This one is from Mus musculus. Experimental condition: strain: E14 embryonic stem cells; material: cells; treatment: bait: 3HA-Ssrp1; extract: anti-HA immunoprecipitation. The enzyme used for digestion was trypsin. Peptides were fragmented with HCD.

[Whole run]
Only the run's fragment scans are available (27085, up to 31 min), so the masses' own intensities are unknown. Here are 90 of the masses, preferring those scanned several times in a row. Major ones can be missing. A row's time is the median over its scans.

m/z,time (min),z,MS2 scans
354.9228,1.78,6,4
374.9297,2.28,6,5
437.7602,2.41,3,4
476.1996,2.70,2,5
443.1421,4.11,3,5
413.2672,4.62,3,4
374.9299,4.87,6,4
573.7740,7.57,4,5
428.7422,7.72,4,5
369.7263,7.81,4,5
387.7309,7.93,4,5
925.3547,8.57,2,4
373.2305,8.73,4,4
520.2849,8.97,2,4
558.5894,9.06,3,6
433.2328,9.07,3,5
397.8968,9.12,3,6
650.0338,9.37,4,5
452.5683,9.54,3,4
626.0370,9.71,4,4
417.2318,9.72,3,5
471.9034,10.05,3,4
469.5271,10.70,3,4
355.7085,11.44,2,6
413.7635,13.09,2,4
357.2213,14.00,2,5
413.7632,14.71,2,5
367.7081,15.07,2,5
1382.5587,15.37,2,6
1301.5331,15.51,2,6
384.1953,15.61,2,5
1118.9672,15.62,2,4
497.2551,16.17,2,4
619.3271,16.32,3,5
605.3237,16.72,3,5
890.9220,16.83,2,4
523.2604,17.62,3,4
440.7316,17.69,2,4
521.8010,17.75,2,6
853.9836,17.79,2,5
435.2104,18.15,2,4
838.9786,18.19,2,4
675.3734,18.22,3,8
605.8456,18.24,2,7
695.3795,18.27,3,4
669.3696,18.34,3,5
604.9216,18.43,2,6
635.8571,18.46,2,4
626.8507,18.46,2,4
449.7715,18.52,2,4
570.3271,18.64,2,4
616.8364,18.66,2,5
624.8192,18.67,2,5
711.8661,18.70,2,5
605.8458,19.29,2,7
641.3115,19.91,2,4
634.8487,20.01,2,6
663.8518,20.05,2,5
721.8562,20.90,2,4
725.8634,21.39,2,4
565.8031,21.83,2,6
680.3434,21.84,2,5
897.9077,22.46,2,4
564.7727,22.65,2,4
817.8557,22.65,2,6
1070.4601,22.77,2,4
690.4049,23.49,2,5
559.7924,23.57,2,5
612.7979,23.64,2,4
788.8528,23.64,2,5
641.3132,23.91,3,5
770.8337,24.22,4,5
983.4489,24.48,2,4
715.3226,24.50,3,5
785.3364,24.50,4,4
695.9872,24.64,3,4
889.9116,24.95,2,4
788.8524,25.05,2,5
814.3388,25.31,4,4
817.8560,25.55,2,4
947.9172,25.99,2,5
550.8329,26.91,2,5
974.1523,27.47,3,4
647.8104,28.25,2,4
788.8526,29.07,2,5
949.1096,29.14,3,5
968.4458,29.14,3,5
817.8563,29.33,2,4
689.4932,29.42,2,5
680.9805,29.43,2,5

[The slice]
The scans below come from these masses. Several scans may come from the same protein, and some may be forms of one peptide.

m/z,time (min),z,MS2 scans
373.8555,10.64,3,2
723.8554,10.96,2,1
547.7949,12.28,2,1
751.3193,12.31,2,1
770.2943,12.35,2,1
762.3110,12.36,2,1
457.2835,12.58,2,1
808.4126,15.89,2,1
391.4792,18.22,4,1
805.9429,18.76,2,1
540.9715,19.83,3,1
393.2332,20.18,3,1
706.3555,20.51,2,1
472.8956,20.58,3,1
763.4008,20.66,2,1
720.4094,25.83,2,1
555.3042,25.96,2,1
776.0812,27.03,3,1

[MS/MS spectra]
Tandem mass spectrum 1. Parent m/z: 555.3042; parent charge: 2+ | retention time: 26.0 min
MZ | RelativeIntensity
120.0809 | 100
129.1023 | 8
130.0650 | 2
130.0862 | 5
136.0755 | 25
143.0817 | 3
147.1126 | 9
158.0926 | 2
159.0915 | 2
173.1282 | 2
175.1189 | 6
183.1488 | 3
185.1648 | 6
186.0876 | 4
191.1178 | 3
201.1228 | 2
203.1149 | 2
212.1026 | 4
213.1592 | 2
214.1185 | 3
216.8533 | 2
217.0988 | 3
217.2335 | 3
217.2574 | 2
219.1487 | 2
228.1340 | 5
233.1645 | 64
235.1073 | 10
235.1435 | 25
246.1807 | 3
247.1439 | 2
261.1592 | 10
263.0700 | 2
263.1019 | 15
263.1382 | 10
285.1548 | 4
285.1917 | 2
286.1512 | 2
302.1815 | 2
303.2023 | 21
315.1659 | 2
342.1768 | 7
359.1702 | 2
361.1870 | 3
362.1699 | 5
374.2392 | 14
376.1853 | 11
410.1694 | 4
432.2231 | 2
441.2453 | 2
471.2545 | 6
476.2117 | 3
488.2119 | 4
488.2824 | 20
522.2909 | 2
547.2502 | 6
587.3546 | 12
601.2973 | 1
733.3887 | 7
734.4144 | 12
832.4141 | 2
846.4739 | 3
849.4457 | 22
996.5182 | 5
Interpretation: LFDFVNAK(fo)K (90%)
What each peak is: 147.1126 is y1, 303.2023 is y2, 374.2392 is y3, 488.2824 is y4, 587.3546 is y5, 734.4144 is y6, 849.4457 is y7, 996.5182 is y8, 261.1592 is b2, 376.1853 is b3, 129.1023 is y1-H2O, 130.0862 is y1-NH3, 285.1917 is y2-H2O, 471.2545 is y4-NH3, 832.4141 is y7-NH3, 233.1645 is a2, 158.0926 is internal-NA-CO, 186.0876 is internal-NA, 214.1185 is internal-VN, 219.1487 is internal-FV-CO, 228.1340 is internal-AK(fo), 235.1073 is internal-FD-CO, 247.1439 is internal-FV, 263.1019 is internal-FD, 285.1548 is internal-VNA, 342.1768 is internal-NAK(fo), 361.1870 is internal-FVN, 362.1699 is internal-DFV, 410.1694 is internal-FDF, 432.2231 is internal-FVNA, 441.2453 is internal-VNAK(fo), 476.2117 is internal-DFVN, 120.0809 is immonium F

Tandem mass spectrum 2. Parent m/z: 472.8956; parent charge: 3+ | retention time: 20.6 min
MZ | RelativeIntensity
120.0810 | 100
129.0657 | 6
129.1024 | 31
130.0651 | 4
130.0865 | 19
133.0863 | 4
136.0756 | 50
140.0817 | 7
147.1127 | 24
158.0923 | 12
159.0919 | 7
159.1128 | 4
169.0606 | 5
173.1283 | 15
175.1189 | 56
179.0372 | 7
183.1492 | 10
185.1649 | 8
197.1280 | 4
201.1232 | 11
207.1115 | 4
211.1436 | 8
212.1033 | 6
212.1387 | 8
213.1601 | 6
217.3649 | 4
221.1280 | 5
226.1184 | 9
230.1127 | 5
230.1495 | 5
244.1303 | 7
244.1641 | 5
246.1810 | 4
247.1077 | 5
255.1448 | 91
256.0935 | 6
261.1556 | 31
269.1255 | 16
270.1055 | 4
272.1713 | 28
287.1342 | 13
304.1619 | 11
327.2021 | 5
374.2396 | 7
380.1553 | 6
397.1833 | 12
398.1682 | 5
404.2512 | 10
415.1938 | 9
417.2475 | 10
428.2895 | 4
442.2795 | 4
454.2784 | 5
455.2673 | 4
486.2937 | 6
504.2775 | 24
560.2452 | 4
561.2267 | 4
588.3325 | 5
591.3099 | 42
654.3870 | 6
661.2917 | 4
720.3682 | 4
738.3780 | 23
Interpretation: QGTQYTFSSIER (99%)
What each peak is: 175.1189 is y1, 304.1619 is y2, 417.2475 is y3, 504.2775 is y4, 591.3099 is y5, 738.3780 is y6, 287.1342 is b3, 415.1938 is b4, 244.1303 is y4-NH3 2+, 720.3682 is y6-H2O, 169.0606 is b2-NH3, 269.1255 is b3-H2O, 270.1055 is b3-NH3, 397.1833 is b4-H2O, 398.1682 is b4-NH3, 560.2452 is b5-H2O, 561.2267 is b5-NH3, 661.2917 is b6-H2O, 158.0923 is a2, 173.1283 is internal-SI-CO, 201.1232 is internal-SI, 212.1033 is internal-TQ-H2O, 230.1127 is internal-TQ, 120.0810 is immonium F, 136.0756 is immonium Y

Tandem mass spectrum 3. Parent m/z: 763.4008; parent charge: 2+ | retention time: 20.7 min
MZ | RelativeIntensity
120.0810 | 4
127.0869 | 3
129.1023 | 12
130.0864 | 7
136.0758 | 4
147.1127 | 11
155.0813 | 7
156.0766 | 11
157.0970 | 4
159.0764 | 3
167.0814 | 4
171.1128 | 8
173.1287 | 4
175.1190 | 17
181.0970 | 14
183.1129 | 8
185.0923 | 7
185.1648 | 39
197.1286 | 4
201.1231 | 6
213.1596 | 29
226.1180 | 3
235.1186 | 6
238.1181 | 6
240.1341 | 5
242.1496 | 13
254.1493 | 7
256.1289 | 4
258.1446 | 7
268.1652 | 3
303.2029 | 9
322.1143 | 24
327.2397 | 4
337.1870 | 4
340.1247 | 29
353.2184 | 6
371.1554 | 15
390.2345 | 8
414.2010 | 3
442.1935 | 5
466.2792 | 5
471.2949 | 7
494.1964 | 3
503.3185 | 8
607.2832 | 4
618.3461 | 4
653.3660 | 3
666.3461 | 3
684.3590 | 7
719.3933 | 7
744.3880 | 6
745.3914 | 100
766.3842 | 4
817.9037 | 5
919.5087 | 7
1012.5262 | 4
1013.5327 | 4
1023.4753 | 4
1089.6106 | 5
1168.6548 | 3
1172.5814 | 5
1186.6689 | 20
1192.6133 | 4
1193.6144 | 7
Interpretation: SDHPGISITDLSK(fo)K (90%)
What each peak is: 147.1127 is y1, 303.2029 is y2, 390.2345 is y3, 503.3185 is y4, 618.3461 is y5, 719.3933 is y6, 919.5087 is y8, 1089.6106 is y10, 1186.6689 is y11, 340.1247 is b3, 494.1964 is b5, 607.2832 is b6, 1023.4753 is b10, 129.1023 is y1-H2O, 130.0864 is y1-NH3, 1168.6548 is y11-H2O, 653.3660 is y12-H2O 2+, 322.1143 is b3-H2O, 240.1341 is internal-GIS-H2O, 258.1446 is internal-GIS, 268.1652 is internal-PGI

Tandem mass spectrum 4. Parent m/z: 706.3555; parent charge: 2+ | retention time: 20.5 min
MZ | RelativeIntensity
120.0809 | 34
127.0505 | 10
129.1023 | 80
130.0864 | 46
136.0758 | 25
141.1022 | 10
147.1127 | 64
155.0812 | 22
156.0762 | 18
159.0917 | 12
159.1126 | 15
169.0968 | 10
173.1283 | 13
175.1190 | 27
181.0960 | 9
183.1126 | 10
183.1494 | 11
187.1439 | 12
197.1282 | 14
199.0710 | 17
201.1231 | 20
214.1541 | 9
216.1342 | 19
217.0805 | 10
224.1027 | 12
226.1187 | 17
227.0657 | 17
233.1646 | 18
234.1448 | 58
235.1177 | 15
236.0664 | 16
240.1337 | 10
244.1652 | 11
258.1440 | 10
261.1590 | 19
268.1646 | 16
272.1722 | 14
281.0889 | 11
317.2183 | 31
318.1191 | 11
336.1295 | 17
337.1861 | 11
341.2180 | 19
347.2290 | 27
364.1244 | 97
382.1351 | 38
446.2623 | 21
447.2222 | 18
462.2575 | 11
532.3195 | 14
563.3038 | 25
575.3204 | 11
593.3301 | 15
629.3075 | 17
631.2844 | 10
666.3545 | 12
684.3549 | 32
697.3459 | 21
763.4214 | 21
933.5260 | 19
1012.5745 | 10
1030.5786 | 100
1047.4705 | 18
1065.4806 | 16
Interpretation: (ac)-SDHPGISITDLSK (90%)
What each peak is: 147.1127 is y1, 234.1448 is y2, 347.2290 is y3, 462.2575 is y4, 563.3038 is y5, 763.4214 is y7, 933.5260 is y9, 1030.5786 is y10, 382.1351 is b3, 1065.4806 is b10, 129.1023 is y1-H2O, 130.0864 is y1-NH3, 216.1342 is y2-H2O, 1012.5745 is y10-H2O, 575.3204 is y11-H2O 2+, 227.0657 is b2-H2O, 364.1244 is b3-H2O, 631.2844 is b6-H2O, 1047.4705 is b10-H2O, 217.0805 is a2, 697.3459 is prec-H2O 2+, 155.0812 is internal-PG, 173.1283 is internal-IS-CO, 183.1126 is internal-IS-H2O, 201.1231 is internal-IS, 235.1177 is internal-HP, 240.1337 is internal-GIS-H2O, 258.1440 is internal-GIS, 268.1646 is internal-PGI

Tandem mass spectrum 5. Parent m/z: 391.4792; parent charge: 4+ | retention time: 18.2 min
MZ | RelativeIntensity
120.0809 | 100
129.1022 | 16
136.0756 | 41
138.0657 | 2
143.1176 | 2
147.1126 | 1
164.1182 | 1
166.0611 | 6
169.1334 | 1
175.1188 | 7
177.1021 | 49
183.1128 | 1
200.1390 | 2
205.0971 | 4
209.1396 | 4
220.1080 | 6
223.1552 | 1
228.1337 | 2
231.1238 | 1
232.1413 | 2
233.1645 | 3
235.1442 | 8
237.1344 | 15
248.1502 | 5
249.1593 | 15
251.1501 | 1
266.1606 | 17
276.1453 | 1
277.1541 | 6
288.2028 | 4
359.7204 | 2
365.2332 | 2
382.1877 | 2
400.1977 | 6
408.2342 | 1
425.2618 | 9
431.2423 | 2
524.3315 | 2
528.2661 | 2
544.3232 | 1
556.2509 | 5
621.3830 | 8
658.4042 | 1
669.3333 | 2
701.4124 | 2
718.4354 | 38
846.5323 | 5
Interpretation: GFIYVHKPPVHIR (99%)
What each peak is: 175.1188 is y1, 288.2028 is y2, 425.2618 is y3, 524.3315 is y4, 621.3830 is y5, 718.4354 is y6, 359.7204 is y6 2+, 846.5323 is y7, 205.0971 is b2, 408.2342 is y3-NH3, 701.4124 is y6-NH3, 177.1021 is a2, 209.1396 is internal-VH-CO, 223.1552 is internal-HI-CO, 237.1344 is internal-VH, 249.1593 is internal-IY-CO, 251.1501 is internal-HI, 266.1606 is internal-HK, 277.1541 is internal-IY, 400.1977 is internal-YVH, 431.2423 is internal-PPVH, 544.3232 is internal-PPVHI, 120.0809 is immonium F, 136.0756 is immonium Y

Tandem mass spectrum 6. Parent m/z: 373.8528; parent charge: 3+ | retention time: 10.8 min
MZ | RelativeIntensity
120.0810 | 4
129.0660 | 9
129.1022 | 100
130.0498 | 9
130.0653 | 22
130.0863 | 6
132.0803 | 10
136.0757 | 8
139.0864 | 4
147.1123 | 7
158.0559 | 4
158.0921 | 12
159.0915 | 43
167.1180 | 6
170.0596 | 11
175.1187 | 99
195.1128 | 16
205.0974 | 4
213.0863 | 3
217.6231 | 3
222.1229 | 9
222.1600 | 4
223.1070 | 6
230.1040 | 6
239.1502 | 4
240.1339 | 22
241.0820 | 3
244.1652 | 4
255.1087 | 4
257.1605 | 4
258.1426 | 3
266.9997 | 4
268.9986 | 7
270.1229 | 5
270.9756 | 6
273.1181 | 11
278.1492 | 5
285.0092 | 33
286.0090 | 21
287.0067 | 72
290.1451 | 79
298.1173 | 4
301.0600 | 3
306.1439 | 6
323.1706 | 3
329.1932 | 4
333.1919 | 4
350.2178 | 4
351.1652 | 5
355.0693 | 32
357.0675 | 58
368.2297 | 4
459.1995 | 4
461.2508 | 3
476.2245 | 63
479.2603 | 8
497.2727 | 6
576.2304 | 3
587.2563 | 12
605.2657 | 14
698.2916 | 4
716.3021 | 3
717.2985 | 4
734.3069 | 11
Interpretation: EKKEEWDR (99%)
What each peak is: 175.1187 is y1, 290.1451 is y2, 476.2245 is y3, 605.2657 is y4, 734.3069 is y5, 258.1426 is b2, 158.0921 is y1-NH3, 273.1181 is y2-NH3, 459.1995 is y3-NH3, 230.1040 is y3-NH3 2+, 587.2563 is y4-H2O, 716.3021 is y5-H2O, 240.1339 is b2-H2O, 368.2297 is b3-H2O, 497.2727 is b4-H2O, 159.0915 is immonium W

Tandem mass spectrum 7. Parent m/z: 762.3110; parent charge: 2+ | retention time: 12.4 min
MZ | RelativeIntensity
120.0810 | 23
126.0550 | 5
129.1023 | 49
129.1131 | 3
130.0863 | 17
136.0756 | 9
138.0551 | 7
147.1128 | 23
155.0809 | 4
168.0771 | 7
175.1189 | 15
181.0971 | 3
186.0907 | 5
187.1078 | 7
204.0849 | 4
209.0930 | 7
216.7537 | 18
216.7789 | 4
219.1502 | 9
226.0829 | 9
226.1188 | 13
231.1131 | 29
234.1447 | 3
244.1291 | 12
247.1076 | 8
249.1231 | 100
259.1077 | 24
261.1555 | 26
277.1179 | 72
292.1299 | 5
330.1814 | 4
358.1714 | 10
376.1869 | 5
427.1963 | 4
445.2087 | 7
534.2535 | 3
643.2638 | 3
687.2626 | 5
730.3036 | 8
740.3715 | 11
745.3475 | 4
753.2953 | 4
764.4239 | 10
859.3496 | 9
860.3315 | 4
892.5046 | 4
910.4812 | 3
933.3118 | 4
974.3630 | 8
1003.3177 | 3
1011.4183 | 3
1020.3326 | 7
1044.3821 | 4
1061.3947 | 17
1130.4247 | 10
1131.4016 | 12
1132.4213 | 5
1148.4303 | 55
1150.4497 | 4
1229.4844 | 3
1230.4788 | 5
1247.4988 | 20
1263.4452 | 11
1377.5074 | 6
Interpretation: unknown

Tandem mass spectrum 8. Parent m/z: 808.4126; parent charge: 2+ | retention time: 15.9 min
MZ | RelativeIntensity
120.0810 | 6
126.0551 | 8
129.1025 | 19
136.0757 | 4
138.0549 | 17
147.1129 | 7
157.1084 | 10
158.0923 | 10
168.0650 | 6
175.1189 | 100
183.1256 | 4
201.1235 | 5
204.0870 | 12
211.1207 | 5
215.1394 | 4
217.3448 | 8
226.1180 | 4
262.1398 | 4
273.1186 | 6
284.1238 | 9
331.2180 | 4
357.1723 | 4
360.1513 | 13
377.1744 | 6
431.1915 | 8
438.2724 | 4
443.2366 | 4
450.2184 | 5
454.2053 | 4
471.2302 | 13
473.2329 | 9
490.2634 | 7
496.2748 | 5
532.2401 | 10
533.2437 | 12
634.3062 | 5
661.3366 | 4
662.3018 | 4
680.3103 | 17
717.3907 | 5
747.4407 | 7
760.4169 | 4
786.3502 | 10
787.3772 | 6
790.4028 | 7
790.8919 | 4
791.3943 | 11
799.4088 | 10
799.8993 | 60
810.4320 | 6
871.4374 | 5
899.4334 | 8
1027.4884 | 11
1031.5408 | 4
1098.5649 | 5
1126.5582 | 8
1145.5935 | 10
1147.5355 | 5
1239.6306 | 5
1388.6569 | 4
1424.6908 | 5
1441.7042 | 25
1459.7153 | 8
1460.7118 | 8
Interpretation: RANENSNIQVLSDR (99%)
What each peak is: 175.1189 is y1, 377.1744 is y3, 490.2634 is y4, 717.3907 is y6, 1031.5408 is y9, 1145.5935 is y10, 1388.6569 is y12, 1459.7153 is y13, 471.2302 is b4, 786.3502 is b7, 899.4334 is b8, 450.2184 is b8 2+, 1027.4884 is b9, 1126.5582 is b10, 1239.6306 is b11, 1441.7042 is b13, 157.1084 is y1-H2O, 158.0923 is y1-NH3, 273.1186 is y2-NH3, 360.1513 is y3-NH3, 473.2329 is y4-NH3, 211.1207 is b2-NH3, 454.2053 is b4-NH3, 1424.6908 is b13-NH3, 443.2366 is a4, 871.4374 is a8, 1098.5649 is a10, 799.4088 is prec-H2O 2+, 799.8993 is prec-NH3 2+, 201.1235 is internal-LS, 1460.7118 is y13 isotope

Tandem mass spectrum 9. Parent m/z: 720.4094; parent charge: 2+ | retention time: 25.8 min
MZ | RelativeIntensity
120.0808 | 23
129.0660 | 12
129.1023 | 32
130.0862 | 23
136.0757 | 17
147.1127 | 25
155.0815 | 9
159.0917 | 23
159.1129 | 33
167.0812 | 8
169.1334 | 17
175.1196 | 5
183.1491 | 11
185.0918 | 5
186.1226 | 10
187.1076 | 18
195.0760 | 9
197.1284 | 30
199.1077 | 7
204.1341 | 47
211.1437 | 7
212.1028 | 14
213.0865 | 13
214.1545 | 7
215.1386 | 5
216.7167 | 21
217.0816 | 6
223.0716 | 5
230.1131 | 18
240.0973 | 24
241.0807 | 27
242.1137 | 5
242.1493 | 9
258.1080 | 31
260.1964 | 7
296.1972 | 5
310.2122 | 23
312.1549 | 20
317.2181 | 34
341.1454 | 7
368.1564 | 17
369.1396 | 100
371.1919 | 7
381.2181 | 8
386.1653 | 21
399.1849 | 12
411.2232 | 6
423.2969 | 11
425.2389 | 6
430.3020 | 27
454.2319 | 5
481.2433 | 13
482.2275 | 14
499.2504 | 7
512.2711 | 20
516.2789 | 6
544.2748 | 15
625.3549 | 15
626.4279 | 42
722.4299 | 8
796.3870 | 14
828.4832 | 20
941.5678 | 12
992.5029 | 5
Interpretation: QEQLISDPVLLGK (99%)
What each peak is: 147.1127 is y1, 204.1341 is y2, 317.2181 is y3, 430.3020 is y4, 626.4279 is y6, 828.4832 is y8, 941.5678 is y9, 258.1080 is b2, 386.1653 is b3, 499.2504 is b4, 129.1023 is y1-H2O, 130.0862 is y1-NH3, 186.1226 is y2-H2O, 187.1076 is y2-NH3, 240.0973 is b2-H2O, 241.0807 is b2-NH3, 368.1564 is b3-H2O, 369.1396 is b3-NH3, 481.2433 is b4-H2O, 482.2275 is b4-NH3, 796.3870 is b7-H2O, 992.5029 is b9-H2O, 230.1131 is a2, 169.1334 is internal-PV-CO, 185.0918 is internal-DP-CO, 197.1284 is internal-PV, 213.0865 is internal-DP, 214.1545 is internal-QL-CO, 242.1493 is internal-QL, 310.2122 is internal-PVL, 312.1549 is internal-DPV, 371.1919 is internal-EQL, 399.1849 is internal-SDPV, 423.2969 is internal-PVLL, 425.2389 is internal-DPVL

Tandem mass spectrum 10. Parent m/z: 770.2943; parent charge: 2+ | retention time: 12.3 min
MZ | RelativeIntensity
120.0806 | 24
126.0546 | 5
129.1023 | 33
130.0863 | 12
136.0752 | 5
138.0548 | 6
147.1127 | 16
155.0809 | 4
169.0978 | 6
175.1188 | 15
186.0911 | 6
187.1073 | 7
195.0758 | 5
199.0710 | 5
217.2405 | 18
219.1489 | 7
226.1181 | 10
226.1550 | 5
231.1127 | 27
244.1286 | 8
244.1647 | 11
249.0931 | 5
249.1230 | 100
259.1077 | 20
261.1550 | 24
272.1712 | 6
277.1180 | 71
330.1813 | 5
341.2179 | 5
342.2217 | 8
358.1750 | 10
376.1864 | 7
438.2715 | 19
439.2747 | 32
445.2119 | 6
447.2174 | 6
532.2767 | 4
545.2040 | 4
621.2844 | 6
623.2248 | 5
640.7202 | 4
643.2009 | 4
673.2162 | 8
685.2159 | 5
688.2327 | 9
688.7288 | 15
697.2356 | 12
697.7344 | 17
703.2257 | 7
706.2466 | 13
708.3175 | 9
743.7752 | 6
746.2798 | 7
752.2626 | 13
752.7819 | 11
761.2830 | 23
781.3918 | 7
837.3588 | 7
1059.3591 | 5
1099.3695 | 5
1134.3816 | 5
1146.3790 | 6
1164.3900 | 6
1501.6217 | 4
Interpretation: EFVSSDESSSGENK with a calcium ion in place of two protons (+37.947 Da); the site is not settled (90%)
What each peak is: 147.1127 is y1, 261.1550 is y2, 447.2174 is y4, 621.2844 is y6, 708.3175 is y7, 837.3588 is y8, 1164.3900 is y11, 277.1180 is b2, 376.1864 is b3, 703.2257 is b6, 129.1023 is y1-H2O, 130.0863 is y1-NH3, 244.1286 is y2-NH3, 1059.3591 is y10-H2O, 1146.3790 is y11-H2O, 623.2248 is y12-H2O 2+, 259.1077 is b2-H2O, 358.1750 is b3-H2O, 445.2119 is b4-H2O, 685.2159 is b6-H2O, 249.1230 is a2, 761.2830 is prec-H2O 2+, 169.0978 is internal-VS-H2O, 187.1073 is internal-VS, 120.0806 is immonium F

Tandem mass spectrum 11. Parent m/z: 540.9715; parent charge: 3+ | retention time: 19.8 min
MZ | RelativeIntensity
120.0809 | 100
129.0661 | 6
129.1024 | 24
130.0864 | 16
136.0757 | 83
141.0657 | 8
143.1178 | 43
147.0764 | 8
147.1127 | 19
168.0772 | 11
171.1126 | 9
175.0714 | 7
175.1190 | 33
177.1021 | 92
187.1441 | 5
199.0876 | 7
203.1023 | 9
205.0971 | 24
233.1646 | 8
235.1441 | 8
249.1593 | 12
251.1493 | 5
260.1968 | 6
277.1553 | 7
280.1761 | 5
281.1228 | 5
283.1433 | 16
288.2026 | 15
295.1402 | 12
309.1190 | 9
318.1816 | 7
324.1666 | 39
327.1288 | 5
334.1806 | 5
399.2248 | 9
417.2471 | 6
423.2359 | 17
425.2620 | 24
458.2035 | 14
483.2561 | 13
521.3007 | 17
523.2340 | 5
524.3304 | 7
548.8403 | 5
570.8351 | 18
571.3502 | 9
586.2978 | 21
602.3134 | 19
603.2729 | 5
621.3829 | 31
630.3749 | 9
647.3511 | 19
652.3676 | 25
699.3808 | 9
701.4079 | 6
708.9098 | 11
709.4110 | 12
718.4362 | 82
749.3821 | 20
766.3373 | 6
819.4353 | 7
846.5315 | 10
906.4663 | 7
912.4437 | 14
Compared with scan 5, this peptide measures about 58.00 Da heavier. The peaks in common include scan 5's b2, y1, y2, y3, y4, y5 and y6.
Interpretation: GFIYVHK(cm)PPVHIR (55%)
What each peak is: 175.1190 is y1, 288.2026 is y2, 425.2620 is y3, 524.3304 is y4, 621.3829 is y5, 718.4362 is y6, 521.3007 is y8 2+, 570.8351 is y9 2+, 652.3676 is y10 2+, 708.9098 is y11 2+, 205.0971 is b2, 318.1816 is b3, 701.4079 is y6-NH3, 177.1021 is a2, 249.1593 is internal-IY-CO, 251.1493 is internal-HI, 277.1553 is internal-IY, 324.1666 is internal-HK(cm), 423.2359 is internal-VHK(cm), 586.2978 is internal-YVHK(cm), 120.0809 is immonium F, 136.0757 is immonium Y, 709.4110 is y11 2+ isotope

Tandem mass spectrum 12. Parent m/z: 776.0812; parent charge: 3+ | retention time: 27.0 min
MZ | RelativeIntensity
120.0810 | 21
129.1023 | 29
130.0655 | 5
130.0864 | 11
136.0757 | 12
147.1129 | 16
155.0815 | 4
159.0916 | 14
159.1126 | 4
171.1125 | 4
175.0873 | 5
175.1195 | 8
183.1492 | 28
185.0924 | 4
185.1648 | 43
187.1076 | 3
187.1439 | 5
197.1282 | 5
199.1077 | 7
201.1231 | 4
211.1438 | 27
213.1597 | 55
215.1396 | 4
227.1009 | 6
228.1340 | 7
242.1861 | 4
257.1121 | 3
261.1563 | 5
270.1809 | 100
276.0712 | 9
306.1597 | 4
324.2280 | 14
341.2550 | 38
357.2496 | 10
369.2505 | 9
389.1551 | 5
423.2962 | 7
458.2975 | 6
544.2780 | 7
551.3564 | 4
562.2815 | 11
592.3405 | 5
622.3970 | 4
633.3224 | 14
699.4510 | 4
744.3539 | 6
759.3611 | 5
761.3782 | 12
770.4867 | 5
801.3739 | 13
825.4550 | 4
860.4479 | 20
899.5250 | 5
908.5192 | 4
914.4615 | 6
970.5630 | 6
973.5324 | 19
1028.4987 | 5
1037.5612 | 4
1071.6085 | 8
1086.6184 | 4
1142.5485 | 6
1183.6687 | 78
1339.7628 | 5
Interpretation: ADRDITEINNLTAEAIQTPLK (90%)
What each peak is: 147.1129 is y1, 357.2496 is y3, 458.2975 is y4, 699.4510 is y6, 770.4867 is y7, 899.5250 is y8, 970.5630 is y9, 1071.6085 is y10, 801.3739 is b7, 914.4615 is b8, 1028.4987 is b9, 1142.5485 is b10, 129.1023 is y1-H2O, 130.0864 is y1-NH3, 242.1861 is y2-H2O
Likely interfering peptide: VLGVPIIVQASQAEK, 2+, precursor 776.46. Ions: 213.1597 is b2, 270.1809 is b3, 369.2505 is b4, 562.2815 is y5, 633.3224 is y6, 761.3782 is y7, 860.4479 is y8, 973.5324 is y9, 1086.6184 is y10, 1183.6687 is y11, 1339.7628 is y13

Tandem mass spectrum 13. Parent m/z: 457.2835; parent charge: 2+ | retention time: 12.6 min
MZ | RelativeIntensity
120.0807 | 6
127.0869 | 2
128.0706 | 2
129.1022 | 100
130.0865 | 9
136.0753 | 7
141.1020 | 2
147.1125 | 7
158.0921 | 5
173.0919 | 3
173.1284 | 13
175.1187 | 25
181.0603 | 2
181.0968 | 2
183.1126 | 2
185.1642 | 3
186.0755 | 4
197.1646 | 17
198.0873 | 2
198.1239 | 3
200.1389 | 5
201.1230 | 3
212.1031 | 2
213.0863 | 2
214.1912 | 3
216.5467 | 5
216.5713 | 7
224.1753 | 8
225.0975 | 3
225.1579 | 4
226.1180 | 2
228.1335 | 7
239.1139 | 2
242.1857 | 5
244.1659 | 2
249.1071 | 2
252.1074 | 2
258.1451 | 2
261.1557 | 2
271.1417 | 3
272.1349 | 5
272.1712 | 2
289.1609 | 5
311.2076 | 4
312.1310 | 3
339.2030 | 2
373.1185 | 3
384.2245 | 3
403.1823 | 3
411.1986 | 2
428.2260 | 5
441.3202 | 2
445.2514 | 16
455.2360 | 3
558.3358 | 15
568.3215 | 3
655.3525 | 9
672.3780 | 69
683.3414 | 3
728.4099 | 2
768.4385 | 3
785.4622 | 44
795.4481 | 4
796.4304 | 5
Interpretation: KLNIK(fo)NR (90%)
What each peak is: 175.1187 is y1, 289.1609 is y2, 445.2514 is y3, 558.3358 is y4, 672.3780 is y5, 785.4622 is y6, 242.1857 is b2, 158.0921 is y1-NH3, 272.1349 is y2-NH3, 428.2260 is y3-NH3, 655.3525 is y5-NH3, 768.4385 is y6-NH3, 224.1753 is b2-H2O, 225.1579 is b2-NH3, 339.2030 is b3-NH3, 214.1912 is a2, 200.1389 is internal-LN-CO, 228.1335 is internal-LN, 271.1417 is internal-K(fo)N, 384.2245 is internal-NIK(fo)

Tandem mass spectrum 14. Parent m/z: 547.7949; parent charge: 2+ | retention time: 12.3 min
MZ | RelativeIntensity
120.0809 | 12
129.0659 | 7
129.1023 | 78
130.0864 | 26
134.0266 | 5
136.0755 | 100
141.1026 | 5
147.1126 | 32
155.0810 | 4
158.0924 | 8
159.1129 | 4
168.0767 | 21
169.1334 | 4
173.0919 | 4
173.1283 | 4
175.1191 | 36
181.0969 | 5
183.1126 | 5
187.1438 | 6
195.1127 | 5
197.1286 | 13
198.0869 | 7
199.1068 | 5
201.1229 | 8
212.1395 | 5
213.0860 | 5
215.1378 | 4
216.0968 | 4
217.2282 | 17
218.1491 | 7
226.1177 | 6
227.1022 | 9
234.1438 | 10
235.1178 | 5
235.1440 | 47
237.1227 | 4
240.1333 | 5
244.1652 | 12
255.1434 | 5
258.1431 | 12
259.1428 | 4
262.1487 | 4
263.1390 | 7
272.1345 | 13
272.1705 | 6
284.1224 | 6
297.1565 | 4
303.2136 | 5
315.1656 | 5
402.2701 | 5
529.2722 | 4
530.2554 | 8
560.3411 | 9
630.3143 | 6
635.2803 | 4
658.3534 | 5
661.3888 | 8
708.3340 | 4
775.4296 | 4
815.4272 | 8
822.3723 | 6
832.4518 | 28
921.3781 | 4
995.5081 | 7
Interpretation: VYGNTGTK(fo)VK (90%)
What each peak is: 147.1126 is y1, 402.2701 is y3, 560.3411 is y5, 661.3888 is y6, 775.4296 is y7, 832.4518 is y8, 995.5081 is y9, 263.1390 is b2, 129.1023 is y1-H2O, 130.0864 is y1-NH3, 815.4272 is y8-NH3, 235.1440 is a2, 297.1565 is internal-GTK(fo)-H2O, 315.1656 is internal-GTK(fo), 136.0755 is immonium Y

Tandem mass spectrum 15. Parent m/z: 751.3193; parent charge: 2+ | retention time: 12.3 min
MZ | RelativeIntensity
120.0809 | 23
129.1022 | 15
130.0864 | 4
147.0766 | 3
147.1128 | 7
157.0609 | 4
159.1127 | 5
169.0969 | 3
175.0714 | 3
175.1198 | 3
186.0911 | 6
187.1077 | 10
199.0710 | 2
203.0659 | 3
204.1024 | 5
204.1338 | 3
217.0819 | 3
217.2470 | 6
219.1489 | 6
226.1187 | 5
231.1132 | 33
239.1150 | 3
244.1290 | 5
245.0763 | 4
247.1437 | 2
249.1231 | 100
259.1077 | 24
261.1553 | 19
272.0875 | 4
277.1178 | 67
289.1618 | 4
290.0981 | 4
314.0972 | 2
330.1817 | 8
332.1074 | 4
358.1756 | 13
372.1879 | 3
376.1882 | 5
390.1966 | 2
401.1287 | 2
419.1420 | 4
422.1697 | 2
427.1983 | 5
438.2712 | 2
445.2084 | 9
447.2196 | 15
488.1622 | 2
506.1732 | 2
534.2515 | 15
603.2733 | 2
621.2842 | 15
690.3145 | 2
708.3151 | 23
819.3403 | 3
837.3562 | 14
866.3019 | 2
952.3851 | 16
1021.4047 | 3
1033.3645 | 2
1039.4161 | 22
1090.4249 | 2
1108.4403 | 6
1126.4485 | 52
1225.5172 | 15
Against scan 10, this peptide measures about 37.95 Da lighter. Shared peaks include scan 10's b2, b3, y1, y2, y4, y6, y7 and y8. Shifted by that mass: that scan's y11 to 1126.4485.
Interpretation: EFVSSDESSSGENK (99%)
What each peak is: 147.1128 is y1, 261.1553 is y2, 390.1966 is y3, 447.2196 is y4, 534.2515 is y5, 621.2842 is y6, 708.3151 is y7, 837.3562 is y8, 952.3851 is y9, 1039.4161 is y10, 1126.4485 is y11, 1225.5172 is y12, 277.1178 is b2, 376.1882 is b3, 129.1022 is y1-H2O, 130.0864 is y1-NH3, 244.1290 is y2-NH3, 372.1879 is y3-H2O, 603.2733 is y6-H2O, 819.3403 is y8-H2O, 1021.4047 is y10-H2O, 1108.4403 is y11-H2O, 259.1077 is b2-H2O, 358.1756 is b3-H2O, 445.2084 is b4-H2O, 249.1231 is a2, 147.0766 is internal-SS-CO, 157.0609 is internal-SS-H2O, 159.1127 is internal-VS-CO, 169.0969 is internal-VS-H2O, 175.0714 is internal-SS, 187.1077 is internal-VS, 199.0710 is internal-ES-H2O, 203.0659 is internal-SD, 217.0819 is internal-ES, 219.1489 is internal-FV-CO, 245.0763 is internal-DE, 247.1437 is internal-FV, 272.0875 is internal-SSD-H2O, 290.0981 is internal-SSD, 314.0972 is internal-SDE-H2O, 332.1074 is internal-SDE, 419.1420 is internal-SSDE, 120.0809 is immonium F

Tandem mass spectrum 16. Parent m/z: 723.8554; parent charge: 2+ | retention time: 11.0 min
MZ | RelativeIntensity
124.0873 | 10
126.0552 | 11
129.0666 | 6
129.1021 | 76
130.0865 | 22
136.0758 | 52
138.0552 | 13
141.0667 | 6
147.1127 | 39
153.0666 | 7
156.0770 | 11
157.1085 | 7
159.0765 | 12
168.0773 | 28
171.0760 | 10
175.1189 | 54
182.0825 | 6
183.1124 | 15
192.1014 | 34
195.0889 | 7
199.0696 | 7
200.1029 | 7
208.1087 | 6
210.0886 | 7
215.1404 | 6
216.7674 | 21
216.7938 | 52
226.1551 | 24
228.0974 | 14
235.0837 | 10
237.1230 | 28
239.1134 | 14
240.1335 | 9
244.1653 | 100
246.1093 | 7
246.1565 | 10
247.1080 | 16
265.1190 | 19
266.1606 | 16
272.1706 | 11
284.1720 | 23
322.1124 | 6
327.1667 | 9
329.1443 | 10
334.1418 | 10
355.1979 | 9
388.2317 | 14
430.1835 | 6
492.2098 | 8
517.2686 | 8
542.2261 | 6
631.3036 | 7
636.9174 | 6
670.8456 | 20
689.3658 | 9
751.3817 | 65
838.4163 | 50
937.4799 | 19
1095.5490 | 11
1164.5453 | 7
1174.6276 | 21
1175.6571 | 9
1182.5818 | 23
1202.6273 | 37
Interpretation: YTSGTVSPHEAAAR (99%)
What each peak is: 175.1189 is y1, 246.1565 is y2, 388.2317 is y4, 517.2686 is y5, 751.3817 is y7, 838.4163 is y8, 937.4799 is y9, 1095.5490 is y11, 1182.5818 is y12, 265.1190 is b2, 157.1085 is y1-H2O, 247.1080 is b2-H2O, 334.1418 is b3-H2O, 492.2098 is b5-H2O, 237.1230 is a2, 228.0974 is internal-TSG-H2O, 246.1093 is internal-TSG, 136.0758 is immonium Y

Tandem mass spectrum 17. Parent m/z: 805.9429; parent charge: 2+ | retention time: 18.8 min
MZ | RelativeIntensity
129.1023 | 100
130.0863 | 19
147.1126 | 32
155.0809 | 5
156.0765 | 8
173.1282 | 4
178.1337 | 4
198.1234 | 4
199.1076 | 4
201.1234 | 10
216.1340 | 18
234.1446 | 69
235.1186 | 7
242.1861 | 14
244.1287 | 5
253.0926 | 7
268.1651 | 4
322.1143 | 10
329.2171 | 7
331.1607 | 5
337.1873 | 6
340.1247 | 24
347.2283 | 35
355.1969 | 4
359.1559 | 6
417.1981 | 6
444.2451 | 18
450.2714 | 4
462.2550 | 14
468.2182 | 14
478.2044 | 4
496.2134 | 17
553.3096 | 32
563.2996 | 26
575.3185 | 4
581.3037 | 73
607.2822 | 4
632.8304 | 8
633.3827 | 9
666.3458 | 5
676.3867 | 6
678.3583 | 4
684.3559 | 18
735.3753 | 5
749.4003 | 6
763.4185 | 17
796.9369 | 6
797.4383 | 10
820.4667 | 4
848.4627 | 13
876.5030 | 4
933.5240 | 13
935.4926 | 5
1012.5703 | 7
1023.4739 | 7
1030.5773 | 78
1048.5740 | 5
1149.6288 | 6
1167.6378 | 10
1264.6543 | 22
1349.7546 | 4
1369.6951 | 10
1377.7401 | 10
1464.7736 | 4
Compared with scan 4, the neutral mass is about 199.17 Da heavier. Shared peaks include scan 4's y1, y2, y3, y4, y5, y7, y9 and y10. Shifted by that mass: scan 4's b3 to 581.3037 (b5 here), b10 to 1264.6543 (b12 here).
Interpretation: IKSDHPGISITDLSK (99%)
What each peak is: 147.1126 is y1, 234.1446 is y2, 347.2283 is y3, 462.2550 is y4, 563.2996 is y5, 676.3867 is y6, 763.4185 is y7, 876.5030 is y8, 933.5240 is y9, 1030.5773 is y10, 1167.6378 is y11, 1369.6951 is y13, 749.4003 is y14 2+, 242.1861 is b2, 329.2171 is b3, 444.2451 is b4, 581.3037 is b5, 678.3583 is b6, 735.3753 is b7, 848.4627 is b8, 935.4926 is b9, 1048.5740 is b10, 1149.6288 is b11, 575.3185 is b11 2+, 1264.6543 is b12, 632.8304 is b12 2+, 1377.7401 is b13, 1464.7736 is b14, 129.1023 is y1-H2O, 130.0863 is y1-NH3, 216.1340 is y2-H2O, 1012.5703 is y10-H2O, 553.3096 is a5, 820.4667 is a8, 796.9369 is prec-H2O 2+, 155.0809 is internal-PG, 173.1282 is internal-IS-CO, 201.1234 is internal-IS, 235.1186 is internal-HP, 253.0926 is internal-DH, 268.1651 is internal-PGI, 322.1143 is internal-SDH-H2O, 331.1607 is internal-KSD, 340.1247 is internal-SDH, 355.1969 is internal-PGIS, 417.1981 is internal-SITD, 468.2182 is internal-KSDH, 797.4383 is prec-H2O 2+ isotope

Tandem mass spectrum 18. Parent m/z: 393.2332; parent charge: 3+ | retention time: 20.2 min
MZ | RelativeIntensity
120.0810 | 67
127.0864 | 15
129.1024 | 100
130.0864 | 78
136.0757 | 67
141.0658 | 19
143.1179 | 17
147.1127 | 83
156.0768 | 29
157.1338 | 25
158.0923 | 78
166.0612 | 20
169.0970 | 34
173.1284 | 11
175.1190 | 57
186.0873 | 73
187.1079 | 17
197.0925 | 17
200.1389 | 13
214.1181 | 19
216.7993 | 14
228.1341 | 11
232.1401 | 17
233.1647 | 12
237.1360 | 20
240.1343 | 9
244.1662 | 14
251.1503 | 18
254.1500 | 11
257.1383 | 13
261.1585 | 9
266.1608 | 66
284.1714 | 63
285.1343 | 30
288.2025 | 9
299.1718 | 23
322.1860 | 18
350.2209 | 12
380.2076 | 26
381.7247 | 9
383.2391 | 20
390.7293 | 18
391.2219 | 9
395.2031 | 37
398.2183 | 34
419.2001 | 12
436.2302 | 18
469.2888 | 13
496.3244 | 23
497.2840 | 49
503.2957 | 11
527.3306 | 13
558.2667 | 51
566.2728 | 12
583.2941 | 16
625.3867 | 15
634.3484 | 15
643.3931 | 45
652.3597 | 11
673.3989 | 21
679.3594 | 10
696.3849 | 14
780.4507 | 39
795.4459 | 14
Interpretation: VNAIHFLVHK (99%)
What each peak is: 147.1127 is y1, 284.1714 is y2, 383.2391 is y3, 496.3244 is y4, 643.3931 is y5, 780.4507 is y6, 390.7293 is y6 2+, 214.1181 is b2, 795.4459 is b7, 129.1024 is y1-H2O, 130.0864 is y1-NH3, 266.1608 is y2-H2O, 197.0925 is b2-NH3, 299.1718 is internal-NAI, 322.1860 is internal-AIH, 350.2209 is internal-LVH, 398.2183 is internal-IHF, 436.2302 is internal-NAIH, 497.2840 is internal-HFLV, 120.0810 is immonium F

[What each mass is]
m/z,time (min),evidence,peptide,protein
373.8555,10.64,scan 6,EKKEEWDR,Ssrp1
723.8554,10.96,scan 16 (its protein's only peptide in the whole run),YTSGTVSPHEAAAR,Sohlh2 (rests on one peptide)
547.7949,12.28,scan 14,VYGNTGTK(fo)VK,Fip1l1
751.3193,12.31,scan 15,EFVSSDESSSGENK,Ssrp1
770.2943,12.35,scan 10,"EFVSSDESSSGENK, carrying a calcium ion in place of two protons (+37.947 Da) at an undetermined site",Ssrp1
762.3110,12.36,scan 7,unlabelled,-
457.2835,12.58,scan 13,KLNIK(fo)NR,Ssrp1
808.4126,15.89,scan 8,RANENSNIQVLSDR,Fip1l1
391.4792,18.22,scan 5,GFIYVHKPPVHIR,Ssrp1
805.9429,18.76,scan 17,IKSDHPGISITDLSK,Ssrp1
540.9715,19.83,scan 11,GFIYVHK(cm)PPVHIR (uncertain),"Ssrp1, if the peptide is right"
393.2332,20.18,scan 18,VNAIHFLVHK,Arhgap10
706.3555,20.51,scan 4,(ac)-SDHPGISITDLSK,Ssrp1
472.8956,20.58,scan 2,QGTQYTFSSIER,Ssrp1
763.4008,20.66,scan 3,SDHPGISITDLSK(fo)K,Ssrp1
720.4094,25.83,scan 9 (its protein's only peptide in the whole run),QEQLISDPVLLGK,Zscan4f (rests on one peptide)
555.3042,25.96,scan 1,LFDFVNAK(fo)K,Ssrp1
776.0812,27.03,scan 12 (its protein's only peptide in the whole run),ADRDITEINNLTAEAIQTPLK,Cdca8 (rests on one peptide)

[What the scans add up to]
- Scans 1, 2, 3, 4, 5, 6, 10, 13, 15 and 17: 9 peptides of FACT complex subunit SSRP1 (Ssrp1, Q08943). These scans cover residues 358-370, 397-408, 414-428, 565-580, 591-598 and 664-677 of its 708 residues. Scan 11 may belong here too.
- Scans 8 and 14: 2 peptides of Pre-mRNA 3'-end-processing factor FIP1 (Fip1l1, Q9D824). These scans cover residues 127-136 and 307-320 of its 581 residues.